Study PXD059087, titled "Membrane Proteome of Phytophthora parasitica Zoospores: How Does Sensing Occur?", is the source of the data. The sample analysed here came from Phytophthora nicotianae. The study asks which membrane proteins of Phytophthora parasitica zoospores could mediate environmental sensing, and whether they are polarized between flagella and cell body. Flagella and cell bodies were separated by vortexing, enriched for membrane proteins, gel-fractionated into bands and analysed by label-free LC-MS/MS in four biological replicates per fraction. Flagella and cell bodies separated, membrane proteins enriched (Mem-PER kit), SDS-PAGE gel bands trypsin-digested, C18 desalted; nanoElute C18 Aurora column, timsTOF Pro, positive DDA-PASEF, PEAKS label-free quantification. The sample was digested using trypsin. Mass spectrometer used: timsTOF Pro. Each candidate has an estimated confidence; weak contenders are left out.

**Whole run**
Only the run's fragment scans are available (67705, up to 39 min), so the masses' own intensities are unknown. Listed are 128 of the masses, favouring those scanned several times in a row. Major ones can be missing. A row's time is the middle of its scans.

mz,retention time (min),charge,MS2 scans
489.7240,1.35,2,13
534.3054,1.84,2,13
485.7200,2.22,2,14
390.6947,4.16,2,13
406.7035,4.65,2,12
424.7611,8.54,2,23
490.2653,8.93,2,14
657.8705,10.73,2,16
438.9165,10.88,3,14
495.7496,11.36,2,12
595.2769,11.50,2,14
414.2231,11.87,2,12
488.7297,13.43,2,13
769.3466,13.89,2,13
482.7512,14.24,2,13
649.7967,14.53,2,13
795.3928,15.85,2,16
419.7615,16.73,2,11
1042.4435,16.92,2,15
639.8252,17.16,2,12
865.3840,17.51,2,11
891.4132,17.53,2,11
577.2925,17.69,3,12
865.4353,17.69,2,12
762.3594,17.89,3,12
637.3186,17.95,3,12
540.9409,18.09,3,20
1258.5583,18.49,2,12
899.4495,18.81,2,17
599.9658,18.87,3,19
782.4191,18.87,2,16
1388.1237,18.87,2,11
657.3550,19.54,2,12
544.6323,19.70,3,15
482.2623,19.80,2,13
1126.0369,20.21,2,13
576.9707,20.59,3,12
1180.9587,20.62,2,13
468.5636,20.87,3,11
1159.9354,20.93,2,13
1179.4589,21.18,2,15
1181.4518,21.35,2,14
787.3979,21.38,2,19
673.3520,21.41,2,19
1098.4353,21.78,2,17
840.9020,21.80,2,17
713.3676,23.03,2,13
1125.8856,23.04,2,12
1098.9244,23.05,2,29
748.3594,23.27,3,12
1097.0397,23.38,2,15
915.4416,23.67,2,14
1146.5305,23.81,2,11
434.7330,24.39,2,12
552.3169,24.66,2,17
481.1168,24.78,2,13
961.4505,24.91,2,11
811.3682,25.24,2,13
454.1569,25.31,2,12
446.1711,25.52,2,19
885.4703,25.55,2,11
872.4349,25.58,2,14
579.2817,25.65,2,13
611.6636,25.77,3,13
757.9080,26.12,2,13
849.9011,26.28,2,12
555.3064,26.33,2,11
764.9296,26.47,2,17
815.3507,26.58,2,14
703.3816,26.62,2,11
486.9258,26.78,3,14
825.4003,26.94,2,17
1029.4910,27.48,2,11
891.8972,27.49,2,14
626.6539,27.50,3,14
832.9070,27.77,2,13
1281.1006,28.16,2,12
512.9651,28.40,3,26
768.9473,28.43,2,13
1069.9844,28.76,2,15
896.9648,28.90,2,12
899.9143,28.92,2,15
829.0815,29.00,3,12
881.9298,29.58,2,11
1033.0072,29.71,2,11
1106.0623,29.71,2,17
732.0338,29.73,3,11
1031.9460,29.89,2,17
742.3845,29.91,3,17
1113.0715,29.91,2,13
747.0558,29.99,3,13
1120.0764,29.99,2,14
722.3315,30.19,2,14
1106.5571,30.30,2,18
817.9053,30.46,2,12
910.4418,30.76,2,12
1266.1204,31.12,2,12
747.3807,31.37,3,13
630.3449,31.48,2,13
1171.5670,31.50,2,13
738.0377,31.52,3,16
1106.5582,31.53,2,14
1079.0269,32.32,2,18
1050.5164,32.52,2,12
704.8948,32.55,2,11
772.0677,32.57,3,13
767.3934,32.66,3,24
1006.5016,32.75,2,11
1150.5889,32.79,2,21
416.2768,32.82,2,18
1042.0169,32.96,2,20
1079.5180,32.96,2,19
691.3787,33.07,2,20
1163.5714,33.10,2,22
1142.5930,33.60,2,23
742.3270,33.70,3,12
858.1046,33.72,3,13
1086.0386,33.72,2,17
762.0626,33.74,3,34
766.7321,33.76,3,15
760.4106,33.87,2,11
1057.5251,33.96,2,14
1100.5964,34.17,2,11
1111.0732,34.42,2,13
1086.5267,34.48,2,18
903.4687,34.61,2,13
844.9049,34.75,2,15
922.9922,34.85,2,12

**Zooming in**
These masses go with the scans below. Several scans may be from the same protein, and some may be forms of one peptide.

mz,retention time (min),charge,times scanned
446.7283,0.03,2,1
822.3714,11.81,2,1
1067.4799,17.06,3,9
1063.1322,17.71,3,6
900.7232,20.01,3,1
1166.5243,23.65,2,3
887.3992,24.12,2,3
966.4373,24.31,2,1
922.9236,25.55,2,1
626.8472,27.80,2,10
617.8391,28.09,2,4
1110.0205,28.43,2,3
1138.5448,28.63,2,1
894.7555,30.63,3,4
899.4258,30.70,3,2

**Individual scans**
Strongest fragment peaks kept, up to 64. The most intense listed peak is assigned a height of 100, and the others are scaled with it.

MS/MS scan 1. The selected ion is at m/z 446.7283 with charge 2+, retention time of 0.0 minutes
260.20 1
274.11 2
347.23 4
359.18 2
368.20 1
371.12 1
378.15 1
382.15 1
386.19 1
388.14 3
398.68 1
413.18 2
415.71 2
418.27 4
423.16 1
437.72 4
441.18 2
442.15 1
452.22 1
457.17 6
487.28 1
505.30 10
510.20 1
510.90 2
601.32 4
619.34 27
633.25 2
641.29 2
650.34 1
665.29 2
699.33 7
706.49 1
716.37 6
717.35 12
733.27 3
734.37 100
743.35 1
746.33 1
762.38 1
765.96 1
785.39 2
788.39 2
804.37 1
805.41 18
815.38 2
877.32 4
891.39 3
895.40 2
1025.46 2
Candidate sequences:
1. SADNSASIK (confidence 90%)
From: Uncharacterized protein (AM587_10004340, A0A0W8CW84)
Ion assignments:
m/z 274.11: b3
m/z 347.23: y3
m/z 371.12: b4-NH3
m/z 388.14: b4
m/z 418.27: y4
m/z 437.72: precursor-H2O^2
m/z 457.17: b5-H2O
m/z 487.28: y5-H2O
m/z 505.30: y5
m/z 601.32: y6-H2O
m/z 619.34: y6
m/z 633.25: b7
m/z 716.37: y7-H2O
m/z 717.35: y7-NH3
m/z 734.37: y7
m/z 746.33: b8
m/z 788.39: y8-NH3
m/z 805.41: y8

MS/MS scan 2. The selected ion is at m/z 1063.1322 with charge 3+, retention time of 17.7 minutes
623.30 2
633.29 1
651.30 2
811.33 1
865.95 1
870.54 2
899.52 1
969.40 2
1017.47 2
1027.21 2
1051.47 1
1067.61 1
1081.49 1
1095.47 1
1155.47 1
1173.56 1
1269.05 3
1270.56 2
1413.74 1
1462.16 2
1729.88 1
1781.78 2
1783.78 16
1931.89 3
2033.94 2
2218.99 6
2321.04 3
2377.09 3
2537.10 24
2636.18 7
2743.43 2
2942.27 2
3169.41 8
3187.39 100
Candidate sequences:
1. TYTDAVC(+57.02)GTGETPTTVTASQGTN(+0.98)HAC(+57.02)AADTK (confidence 40%)
2. TYTDAVC(+57.02)GTGETPTTVTASQ(+0.98)GTNHAC(+57.02)AADTK (confidence 35%)
The fragments leave the site open.
From: Uncharacterized protein (AM587_10004340, A0A0W8CW84), if the peptide is right
Ion assignments for the leading candidate:
m/z 633.29: b6-H2O
m/z 651.30: b6
m/z 811.33: b7
m/z 969.40: b9
m/z 1081.49: y21^2
m/z 1155.47: b11
m/z 1269.05: y25^2
m/z 1462.16: y29^2
m/z 1931.89: y19
m/z 2218.99: y22
m/z 2377.09: y24
m/z 2537.10: y25
m/z 2636.18: y26
m/z 3187.39: precursor

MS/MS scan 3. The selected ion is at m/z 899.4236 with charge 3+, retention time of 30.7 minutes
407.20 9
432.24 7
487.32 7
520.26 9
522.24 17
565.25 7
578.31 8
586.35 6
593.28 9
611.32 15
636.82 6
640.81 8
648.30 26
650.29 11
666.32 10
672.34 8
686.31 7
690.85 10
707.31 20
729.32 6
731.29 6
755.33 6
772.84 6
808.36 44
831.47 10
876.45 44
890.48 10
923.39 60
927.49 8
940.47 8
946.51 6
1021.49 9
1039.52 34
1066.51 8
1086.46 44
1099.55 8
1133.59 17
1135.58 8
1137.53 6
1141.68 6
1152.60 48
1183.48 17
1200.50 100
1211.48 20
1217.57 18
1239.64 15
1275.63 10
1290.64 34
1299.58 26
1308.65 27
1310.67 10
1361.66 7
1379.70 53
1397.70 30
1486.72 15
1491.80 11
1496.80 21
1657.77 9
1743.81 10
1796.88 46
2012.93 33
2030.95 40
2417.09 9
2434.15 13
Candidate sequences:
1. VYGSGTTPLYLSSAVNYDTNANSC(+71.04)K (confidence 70%)
From: Uncharacterized protein (AM587_10004340, A0A0W8CW84), if the peptide is right
Ion assignments:
m/z 407.20: b4
m/z 522.24: y4
m/z 593.28: y5
m/z 648.30: b7-H2O
m/z 650.29: y11^2
m/z 666.32: b7
m/z 707.31: y6
m/z 729.32: y13^2
m/z 772.84: y14^2
m/z 808.36: y7
m/z 876.45: b9
m/z 923.39: y8
m/z 1021.49: b10-H2O
m/z 1039.52: b10
m/z 1066.51: y19^2
m/z 1086.46: y9
m/z 1152.60: b11
m/z 1183.48: y10-NH3
m/z 1200.50: y10
m/z 1217.57: y23^2
m/z 1239.64: b12
m/z 1299.58: y11
m/z 1308.65: b13-H2O
m/z 1379.70: b14-H2O
m/z 1397.70: b14
m/z 1496.80: b15
m/z 1657.77: y15
m/z 2012.93: y18-H2O
m/z 2030.95: y18
m/z 2417.09: y23-NH3
m/z 2434.15: y23

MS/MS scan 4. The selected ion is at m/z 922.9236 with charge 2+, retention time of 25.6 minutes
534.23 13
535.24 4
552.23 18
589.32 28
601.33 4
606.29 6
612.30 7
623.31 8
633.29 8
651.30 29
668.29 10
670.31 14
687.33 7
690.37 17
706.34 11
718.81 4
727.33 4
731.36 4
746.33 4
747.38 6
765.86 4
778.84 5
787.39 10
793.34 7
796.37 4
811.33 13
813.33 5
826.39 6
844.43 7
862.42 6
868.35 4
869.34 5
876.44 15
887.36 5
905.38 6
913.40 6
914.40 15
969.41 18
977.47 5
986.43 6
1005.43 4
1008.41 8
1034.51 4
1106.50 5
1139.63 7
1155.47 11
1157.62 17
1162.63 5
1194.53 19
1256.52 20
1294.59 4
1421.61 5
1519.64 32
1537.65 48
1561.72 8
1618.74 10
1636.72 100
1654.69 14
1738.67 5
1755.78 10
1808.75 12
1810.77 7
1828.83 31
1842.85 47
Candidate sequences:
1. TYTDAVC(+57.02)GTGETPTTVTA (confidence 90%)
From: Uncharacterized protein (AM587_10004340, A0A0W8CW84)
Ion assignments:
m/z 534.23: b5-H2O
m/z 552.23: b5
m/z 589.32: y6
m/z 623.31: a6
m/z 633.29: b6-H2O
m/z 651.30: b6
m/z 690.37: y7
m/z 811.33: b7
m/z 868.35: b8
m/z 876.44: y9
m/z 914.40: precursor-NH3^2
m/z 969.41: b9
m/z 977.47: y10
m/z 1008.41: b10-H2O
m/z 1034.51: y11
m/z 1155.47: b11
m/z 1194.53: y12
m/z 1256.52: b12
m/z 1537.65: b15-H2O
m/z 1636.72: b16-H2O
m/z 1755.78: b17

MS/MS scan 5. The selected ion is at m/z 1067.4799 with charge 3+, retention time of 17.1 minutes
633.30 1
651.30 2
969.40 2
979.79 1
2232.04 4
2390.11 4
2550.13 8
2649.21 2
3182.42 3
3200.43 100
Candidate sequences: no peptide assigned

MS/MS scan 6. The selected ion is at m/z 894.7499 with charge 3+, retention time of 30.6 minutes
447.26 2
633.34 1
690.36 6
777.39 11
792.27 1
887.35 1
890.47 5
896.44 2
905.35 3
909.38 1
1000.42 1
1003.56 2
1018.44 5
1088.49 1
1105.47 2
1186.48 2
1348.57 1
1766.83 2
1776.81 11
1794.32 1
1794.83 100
Candidate sequences:
1. VYGSGTTPLYLSSAVNYDTNANSC(+57.02)K (confidence 60%)
From: Uncharacterized protein (AM587_10004340, A0A0W8CW84), if the peptide is right
Ion assignments:
m/z 909.38: y8
m/z 1186.48: y10

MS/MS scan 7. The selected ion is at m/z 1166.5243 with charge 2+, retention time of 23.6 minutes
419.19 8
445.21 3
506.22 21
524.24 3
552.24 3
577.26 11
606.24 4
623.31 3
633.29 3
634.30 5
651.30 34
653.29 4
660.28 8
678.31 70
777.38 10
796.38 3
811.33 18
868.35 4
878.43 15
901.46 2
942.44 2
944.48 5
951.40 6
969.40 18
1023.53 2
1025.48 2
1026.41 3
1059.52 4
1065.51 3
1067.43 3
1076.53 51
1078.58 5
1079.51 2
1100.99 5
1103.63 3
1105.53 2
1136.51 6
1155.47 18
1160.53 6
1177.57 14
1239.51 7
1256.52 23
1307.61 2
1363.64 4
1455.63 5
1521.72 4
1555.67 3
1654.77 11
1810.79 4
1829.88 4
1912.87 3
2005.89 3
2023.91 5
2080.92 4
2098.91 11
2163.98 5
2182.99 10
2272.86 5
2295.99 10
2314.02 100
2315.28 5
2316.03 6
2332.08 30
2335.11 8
Against scan 4, the neutral mass is about 487.20 Da heavier. Shared peaks include scan 4's b5, b6, b7, b8, b9, b11 and b12. Shifted by that mass: that scan's y6 to 1076.53 (y11 here), y7 to 1177.57 (y12 here), y9 to 1363.64 (y14 here), y11 to 1521.72 (y16 here).
Candidate sequences:
1. TYTDAVC(+57.02)GTGETPTTVTASQGTN (confidence 99%)
From: Uncharacterized protein (AM587_10004340, A0A0W8CW84)
Ion assignments:
m/z 419.19: y4
m/z 506.22: y5
m/z 552.24: b5
m/z 577.26: y6
m/z 623.31: a6
m/z 633.29: b6-H2O
m/z 651.30: b6
m/z 660.28: y7-H2O
m/z 678.31: y7
m/z 777.38: y8
m/z 811.33: b7
m/z 868.35: b8
m/z 878.43: y9
m/z 951.40: b9-H2O
m/z 969.40: b9
m/z 1026.41: b10
m/z 1076.53: y11
m/z 1155.47: b11
m/z 1160.53: y12-NH3
m/z 1177.57: y12
m/z 1256.52: b12
m/z 1363.64: y14
m/z 1521.72: y16
m/z 1555.67: b15
m/z 1654.77: b16
m/z 2023.91: b20-H2O
m/z 2080.92: b21-H2O
m/z 2098.91: b21
m/z 2182.99: b22-NH3

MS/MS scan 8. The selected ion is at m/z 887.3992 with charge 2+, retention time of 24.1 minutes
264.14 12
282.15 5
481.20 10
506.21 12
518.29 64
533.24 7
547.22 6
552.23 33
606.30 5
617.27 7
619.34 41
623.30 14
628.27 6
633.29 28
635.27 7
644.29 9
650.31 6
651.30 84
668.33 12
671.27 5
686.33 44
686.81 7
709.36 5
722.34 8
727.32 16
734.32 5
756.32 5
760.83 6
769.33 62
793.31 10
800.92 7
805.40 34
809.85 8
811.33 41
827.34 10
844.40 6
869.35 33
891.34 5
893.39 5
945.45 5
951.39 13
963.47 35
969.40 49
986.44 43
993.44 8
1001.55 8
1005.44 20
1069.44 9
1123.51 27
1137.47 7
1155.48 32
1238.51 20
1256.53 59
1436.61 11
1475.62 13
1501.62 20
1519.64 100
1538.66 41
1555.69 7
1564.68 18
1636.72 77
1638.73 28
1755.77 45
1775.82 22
Against scan 4, the neutral mass is about 71.05 Da lighter. Shared peaks include that scan's b5, b6, b7, b9, b11 and b12. Shifted by that mass: that scan's y6 to 518.29 (y5 here), y7 to 619.34 (y6 here), y9 to 805.40 (y8 here), y11 to 963.47 (y10 here).
Candidate sequences:
1. TYTDAVC(+57.02)GTGETPTTVT (confidence 99%)
From: Uncharacterized protein (AM587_10004340, A0A0W8CW84)
Ion assignments:
m/z 481.20: b4
m/z 518.29: y5
m/z 552.23: b5
m/z 619.34: y6
m/z 633.29: b6-H2O
m/z 651.30: b6
m/z 793.31: b7-H2O
m/z 805.40: y8
m/z 811.33: b7
m/z 945.45: y10-H2O
m/z 951.39: b9-H2O
m/z 963.47: y10
m/z 969.40: b9
m/z 1123.51: y11
m/z 1137.47: b11-H2O
m/z 1155.48: b11
m/z 1238.51: b12-H2O
m/z 1256.53: b12
m/z 1436.61: b14-H2O
m/z 1555.69: b15
m/z 1636.72: b16-H2O

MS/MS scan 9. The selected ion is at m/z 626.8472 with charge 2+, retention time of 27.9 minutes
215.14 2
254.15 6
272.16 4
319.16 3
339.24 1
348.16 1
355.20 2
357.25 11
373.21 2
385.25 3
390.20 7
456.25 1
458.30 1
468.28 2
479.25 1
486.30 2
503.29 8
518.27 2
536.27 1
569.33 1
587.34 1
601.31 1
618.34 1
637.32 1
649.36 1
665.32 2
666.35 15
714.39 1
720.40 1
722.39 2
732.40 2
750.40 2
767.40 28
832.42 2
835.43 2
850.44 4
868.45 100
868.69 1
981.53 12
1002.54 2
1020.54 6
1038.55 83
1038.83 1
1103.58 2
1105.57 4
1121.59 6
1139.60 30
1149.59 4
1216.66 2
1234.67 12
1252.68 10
Candidate sequences:
1. LTGITTYLADGK (confidence 99%)
From: Uncharacterized protein (AM587_10004340, A0A0W8CW84)
Ion assignments:
m/z 254.15: b3-H2O
m/z 272.16: b3
m/z 319.16: y3
m/z 357.25: a4
m/z 373.21: int TGIT
m/z 385.25: b4
m/z 390.20: y4
m/z 458.30: a5
m/z 468.28: b5-H2O
m/z 479.25: int ITTY
m/z 486.30: b5
m/z 503.29: y5
m/z 569.33: b6-H2O
m/z 587.34: b6
m/z 666.35: y6
m/z 732.40: b7-H2O
m/z 750.40: b7
m/z 767.40: y7
m/z 850.44: y8-H2O
m/z 868.45: y8
m/z 981.53: y9
m/z 1020.54: y10-H2O
m/z 1038.55: y10
m/z 1121.59: y11-H2O
m/z 1139.60: y11
m/z 1252.68: precursor

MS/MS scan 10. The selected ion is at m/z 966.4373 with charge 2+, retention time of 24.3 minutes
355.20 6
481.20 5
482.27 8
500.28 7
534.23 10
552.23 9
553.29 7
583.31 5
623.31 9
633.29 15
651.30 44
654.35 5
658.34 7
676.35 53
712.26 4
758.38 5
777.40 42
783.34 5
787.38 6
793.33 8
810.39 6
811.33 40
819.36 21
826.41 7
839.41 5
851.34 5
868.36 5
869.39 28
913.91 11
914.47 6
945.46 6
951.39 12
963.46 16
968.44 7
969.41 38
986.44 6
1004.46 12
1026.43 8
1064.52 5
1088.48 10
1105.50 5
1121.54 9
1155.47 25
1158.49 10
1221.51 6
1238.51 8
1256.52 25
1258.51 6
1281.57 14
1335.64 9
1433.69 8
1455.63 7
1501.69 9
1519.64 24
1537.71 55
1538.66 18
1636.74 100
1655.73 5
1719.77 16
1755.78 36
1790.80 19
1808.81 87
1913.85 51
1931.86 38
Compared with scan 4, the neutral mass is about 87.03 Da heavier. Recurring here: that scan's b5, b6, b7, b8, b9, b11, b12 and b17. Shifted by that mass: scan 4's y6 to 676.35 (y7 here), y7 to 777.40 (y8 here), y9 to 963.46 (y10 here), y10 to 1064.52 (y11 here), y11 to 1121.54 (y12 here).
Candidate sequences:
1. TYTDAVC(+57.02)GTGETPTTVTAS (confidence 99%)
From: Uncharacterized protein (AM587_10004340, A0A0W8CW84)
Ion assignments:
m/z 481.20: b4
m/z 500.28: int PTTVT
m/z 534.23: b5-H2O
m/z 552.23: b5
m/z 623.31: a6
m/z 633.29: b6-H2O
m/z 651.30: b6
m/z 658.34: y7-H2O
m/z 676.35: y7
m/z 777.40: y8
m/z 783.34: a7
m/z 793.33: b7-H2O
m/z 811.33: b7
m/z 868.36: b8
m/z 945.46: y10-H2O
m/z 951.39: b9-H2O
m/z 963.46: y10
m/z 969.41: b9
m/z 1026.43: b10
m/z 1064.52: y11
m/z 1121.54: y12
m/z 1155.47: b11
m/z 1238.51: b12-H2O
m/z 1256.52: b12
m/z 1281.57: y13
m/z 1433.69: y15-H2O
m/z 1636.74: b16-H2O
m/z 1755.78: b17
m/z 1808.81: b18-H2O
m/z 1931.86: precursor

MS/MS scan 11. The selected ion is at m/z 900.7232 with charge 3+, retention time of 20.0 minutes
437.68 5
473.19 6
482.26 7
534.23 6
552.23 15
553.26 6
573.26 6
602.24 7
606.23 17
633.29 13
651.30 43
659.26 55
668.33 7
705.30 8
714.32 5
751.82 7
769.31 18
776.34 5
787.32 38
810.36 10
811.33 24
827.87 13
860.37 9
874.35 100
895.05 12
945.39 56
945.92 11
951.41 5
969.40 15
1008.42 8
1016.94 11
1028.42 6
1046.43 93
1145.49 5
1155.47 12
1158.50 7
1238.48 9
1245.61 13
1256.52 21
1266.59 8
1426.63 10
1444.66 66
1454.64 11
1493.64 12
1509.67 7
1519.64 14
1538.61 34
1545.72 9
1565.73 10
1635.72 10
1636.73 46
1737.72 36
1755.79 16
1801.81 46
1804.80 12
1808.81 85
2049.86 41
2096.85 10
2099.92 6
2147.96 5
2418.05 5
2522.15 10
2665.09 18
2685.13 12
Against scan 7, this peptide measures about 368.11 Da heavier. The peaks in common include scan 7's b5, b6, b7, b9, b11 and b12. Moved by the same mass: that scan's y4 to 787.32 (y7 here), y5 to 874.35 (y8 here), y6 to 945.39 (y9 here), y7 to 1046.43 (y10 here), y8 to 1145.49 (y11 here).
Candidate sequences:
1. TYTDAVC(+57.02)GTGETPTTVTASQGTNHAC(+57.02) (confidence 99%)
From: Uncharacterized protein (AM587_10004340, A0A0W8CW84)
Ion assignments:
m/z 437.68: y8^2
m/z 473.19: y9^2
m/z 534.23: b5-H2O
m/z 552.23: b5
m/z 573.26: y11^2
m/z 602.24: y5
m/z 633.29: b6-H2O
m/z 651.30: b6
m/z 659.26: y6
m/z 714.32: y14-NH3^2
m/z 769.31: y7-H2O
m/z 787.32: y7
m/z 811.33: b7
m/z 874.35: y8
m/z 895.05: precursor-NH3^3
m/z 945.39: y9
m/z 951.41: b9-H2O
m/z 969.40: b9
m/z 1008.42: b10-H2O
m/z 1016.94: y20-NH3^2
m/z 1028.42: y10-H2O
m/z 1046.43: y10
m/z 1145.49: y11
m/z 1155.47: b11
m/z 1238.48: b12-H2O
m/z 1256.52: b12
m/z 1426.63: y14-H2O
m/z 1444.66: y14
m/z 1454.64: b14
m/z 1545.72: y15
m/z 1636.73: b16-H2O
m/z 1755.79: b17
m/z 1808.81: b18-H2O
m/z 2049.86: y20
m/z 2418.05: y24-H2O
m/z 2522.15: b25

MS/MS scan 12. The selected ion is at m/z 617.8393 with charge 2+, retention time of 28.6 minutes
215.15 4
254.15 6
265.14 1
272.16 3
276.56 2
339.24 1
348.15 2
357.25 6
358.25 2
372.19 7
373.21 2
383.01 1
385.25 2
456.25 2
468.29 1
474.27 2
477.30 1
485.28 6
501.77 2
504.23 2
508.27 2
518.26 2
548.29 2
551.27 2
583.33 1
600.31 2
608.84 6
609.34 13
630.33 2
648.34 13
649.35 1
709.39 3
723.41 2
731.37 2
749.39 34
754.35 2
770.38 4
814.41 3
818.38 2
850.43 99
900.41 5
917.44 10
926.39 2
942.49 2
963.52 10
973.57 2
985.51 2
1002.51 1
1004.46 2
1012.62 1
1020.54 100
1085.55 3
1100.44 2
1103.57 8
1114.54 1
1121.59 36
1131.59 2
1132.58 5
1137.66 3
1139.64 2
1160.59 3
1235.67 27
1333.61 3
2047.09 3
Compared with scan 9, the neutral mass is about 18.02 Da lighter. Recurring here: that scan's b3 and b4. Shifted by that mass: scan 9's y4 to 372.19, y5 to 485.28, y6 to 648.34, y7 to 749.39, y8 to 850.43.
Candidate sequences:
1. LTGITTYLAD(-18.01)GK (confidence 85%)
From: Uncharacterized protein (AM587_10004340, A0A0W8CW84)
Ion assignments:
m/z 254.15: b3-H2O
m/z 272.16: b3
m/z 357.25: a4
m/z 372.19: y4
m/z 373.21: int TGIT
m/z 385.25: b4
m/z 468.29: b5-H2O
m/z 485.28: y5
m/z 501.77: y10-H2O^2
m/z 608.84: precursor-H2O^2
m/z 630.33: y6-H2O
m/z 648.34: y6
m/z 731.37: y7-H2O
m/z 749.39: y7
m/z 850.43: y8
m/z 963.52: y9
m/z 1020.54: y10
m/z 1103.57: y11-H2O
m/z 1121.59: y11

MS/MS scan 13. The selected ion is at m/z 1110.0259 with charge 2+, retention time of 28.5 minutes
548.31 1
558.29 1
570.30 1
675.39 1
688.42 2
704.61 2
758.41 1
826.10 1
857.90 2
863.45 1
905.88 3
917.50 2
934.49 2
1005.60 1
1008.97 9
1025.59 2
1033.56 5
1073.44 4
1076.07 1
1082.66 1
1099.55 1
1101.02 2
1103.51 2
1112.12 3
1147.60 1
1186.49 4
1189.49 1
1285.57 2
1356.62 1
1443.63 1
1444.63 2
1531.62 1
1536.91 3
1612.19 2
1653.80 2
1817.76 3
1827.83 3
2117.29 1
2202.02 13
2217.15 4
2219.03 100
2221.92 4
Candidate sequences:
1. TTPLYLSSAVNYDTNANSC(+57.02)K (confidence 90%)
From: Uncharacterized protein (AM587_10004340, A0A0W8CW84)
Ion assignments:
m/z 558.29: b5-H2O
m/z 758.41: b7-H2O
m/z 863.45: b8
m/z 934.49: b9
m/z 1008.97: y18^2
m/z 1033.56: b10
m/z 1101.02: precursor-H2O^2
m/z 1147.60: b11
m/z 1186.49: y10
m/z 1285.57: y11
m/z 1443.63: y13
m/z 1444.63: y13 13C
m/z 2219.03: precursor

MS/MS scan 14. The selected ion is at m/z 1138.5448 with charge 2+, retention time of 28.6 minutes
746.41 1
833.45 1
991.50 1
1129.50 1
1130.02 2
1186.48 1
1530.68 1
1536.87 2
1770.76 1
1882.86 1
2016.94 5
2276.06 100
Candidate sequences:
1. GTTPLYLSSAVNYDTNANSC(+57.02)K (confidence 90%)
From: Uncharacterized protein (AM587_10004340, A0A0W8CW84)
Ion assignments:
m/z 746.41: b7
m/z 833.45: b8
m/z 991.50: b10
m/z 1130.02: precursor-NH3^2
m/z 1186.48: y10
m/z 1530.68: y14
m/z 1882.86: b18
m/z 2016.94: y18
m/z 2276.06: precursor

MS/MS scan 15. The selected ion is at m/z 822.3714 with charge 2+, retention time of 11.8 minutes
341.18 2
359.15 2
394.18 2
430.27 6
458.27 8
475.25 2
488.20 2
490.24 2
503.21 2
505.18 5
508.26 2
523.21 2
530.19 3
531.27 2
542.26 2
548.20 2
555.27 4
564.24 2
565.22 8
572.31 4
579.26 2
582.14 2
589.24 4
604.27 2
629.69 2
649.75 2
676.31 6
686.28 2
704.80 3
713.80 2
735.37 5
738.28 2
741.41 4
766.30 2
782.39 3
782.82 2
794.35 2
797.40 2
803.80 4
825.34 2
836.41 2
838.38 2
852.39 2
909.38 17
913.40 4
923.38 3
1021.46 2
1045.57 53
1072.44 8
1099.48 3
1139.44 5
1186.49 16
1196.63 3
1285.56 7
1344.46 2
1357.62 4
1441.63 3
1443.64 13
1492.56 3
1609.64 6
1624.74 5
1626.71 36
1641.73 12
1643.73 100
Against scan 13, this peptide measures about 575.31 Da lighter. Shared peaks include that scan's y10, y11 and y13.
Candidate sequences:
1. LSSAVNYDTNANSC(+57.02)K (confidence 99%)
From: Uncharacterized protein (AM587_10004340, A0A0W8CW84)
Ion assignments:
m/z 341.18: b4-H2O
m/z 394.18: y3
m/z 458.27: b5
m/z 572.31: b6
m/z 579.26: y5
m/z 713.80: y13-NH3^2
m/z 735.37: b7
m/z 794.35: y7
m/z 909.38: y8
m/z 1072.44: y9
m/z 1186.49: y10
m/z 1285.56: y11
m/z 1443.64: y13
m/z 1643.73: precursor

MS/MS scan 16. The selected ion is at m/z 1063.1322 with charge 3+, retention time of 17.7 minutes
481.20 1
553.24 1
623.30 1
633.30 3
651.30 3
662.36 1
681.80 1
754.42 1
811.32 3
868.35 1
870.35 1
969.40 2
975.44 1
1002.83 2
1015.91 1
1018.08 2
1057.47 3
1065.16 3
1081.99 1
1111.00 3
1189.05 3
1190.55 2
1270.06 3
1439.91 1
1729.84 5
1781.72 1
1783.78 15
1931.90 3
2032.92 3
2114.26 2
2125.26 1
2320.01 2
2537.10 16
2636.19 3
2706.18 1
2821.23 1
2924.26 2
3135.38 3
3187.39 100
Candidate sequences:
1. TYTDAVC(+57.02)GTGETPTTVTASQGTN(+0.98)HAC(+57.02)AADTK (confidence 40%)
2. TYTDAVC(+57.02)GTGETPTTVTASQ(+0.98)GTNHAC(+57.02)AADTK (confidence 35%)
The fragments leave the site open.
From: Uncharacterized protein (AM587_10004340, A0A0W8CW84), if the peptide is right
Ion assignments for the leading candidate:
m/z 481.20: b4
m/z 633.30: b6-H2O
m/z 651.30: b6
m/z 811.32: b7
m/z 868.35: b8
m/z 969.40: b9
m/z 1057.47: precursor-NH3^3
m/z 1189.05: y24^2
m/z 1931.90: y19
m/z 2032.92: y20
m/z 2320.01: y23
m/z 2537.10: y25
m/z 2636.19: y26
m/z 3187.39: precursor

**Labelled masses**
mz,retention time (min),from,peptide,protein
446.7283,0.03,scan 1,SADNSASIK,Uncharacterized protein (A0A0W8CW84)
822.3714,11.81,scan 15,LSSAVNYDTNANSC(+57.02)K,Uncharacterized protein (A0A0W8CW84)
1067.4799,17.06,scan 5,unknown,-
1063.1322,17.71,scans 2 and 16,TYTDAVC(+57.02)GTGETPTTVTASQGTN(+0.98)HAC(+57.02)AADTK (only a guess),"Uncharacterized protein (A0A0W8CW84), if the peptide is right"
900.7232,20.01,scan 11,TYTDAVC(+57.02)GTGETPTTVTASQGTNHAC(+57.02),Uncharacterized protein (A0A0W8CW84)
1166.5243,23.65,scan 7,TYTDAVC(+57.02)GTGETPTTVTASQGTN,Uncharacterized protein (A0A0W8CW84)
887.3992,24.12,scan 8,TYTDAVC(+57.02)GTGETPTTVT,Uncharacterized protein (A0A0W8CW84)
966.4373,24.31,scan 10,TYTDAVC(+57.02)GTGETPTTVTAS,Uncharacterized protein (A0A0W8CW84)
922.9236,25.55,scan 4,TYTDAVC(+57.02)GTGETPTTVTA,Uncharacterized protein (A0A0W8CW84)
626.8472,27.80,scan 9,LTGITTYLADGK,Uncharacterized protein (A0A0W8CW84)
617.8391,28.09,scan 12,LTGITTYLAD(-18.01)GK,Uncharacterized protein (A0A0W8CW84)
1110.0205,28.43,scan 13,TTPLYLSSAVNYDTNANSC(+57.02)K,Uncharacterized protein (A0A0W8CW84)
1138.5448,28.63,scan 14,GTTPLYLSSAVNYDTNANSC(+57.02)K,Uncharacterized protein (A0A0W8CW84)
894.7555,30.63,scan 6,VYGSGTTPLYLSSAVNYDTNANSC(+57.02)K (uncertain),"Uncharacterized protein (A0A0W8CW84), if the peptide is right"
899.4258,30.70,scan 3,VYGSGTTPLYLSSAVNYDTNANSC(+71.04)K (uncertain),"Uncharacterized protein (A0A0W8CW84), if the peptide is right"

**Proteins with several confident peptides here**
- Scans 1, 4, 7, 8, 9, 10, 11, 12, 13, 14 and 15: 10 peptides of Uncharacterized protein (AM587_10004340, A0A0W8CW84). These scans cover residues 793-827, 837-857 and 928-939 of its 3014 residues. Scans 2, 3, 6 and 16 may belong here too.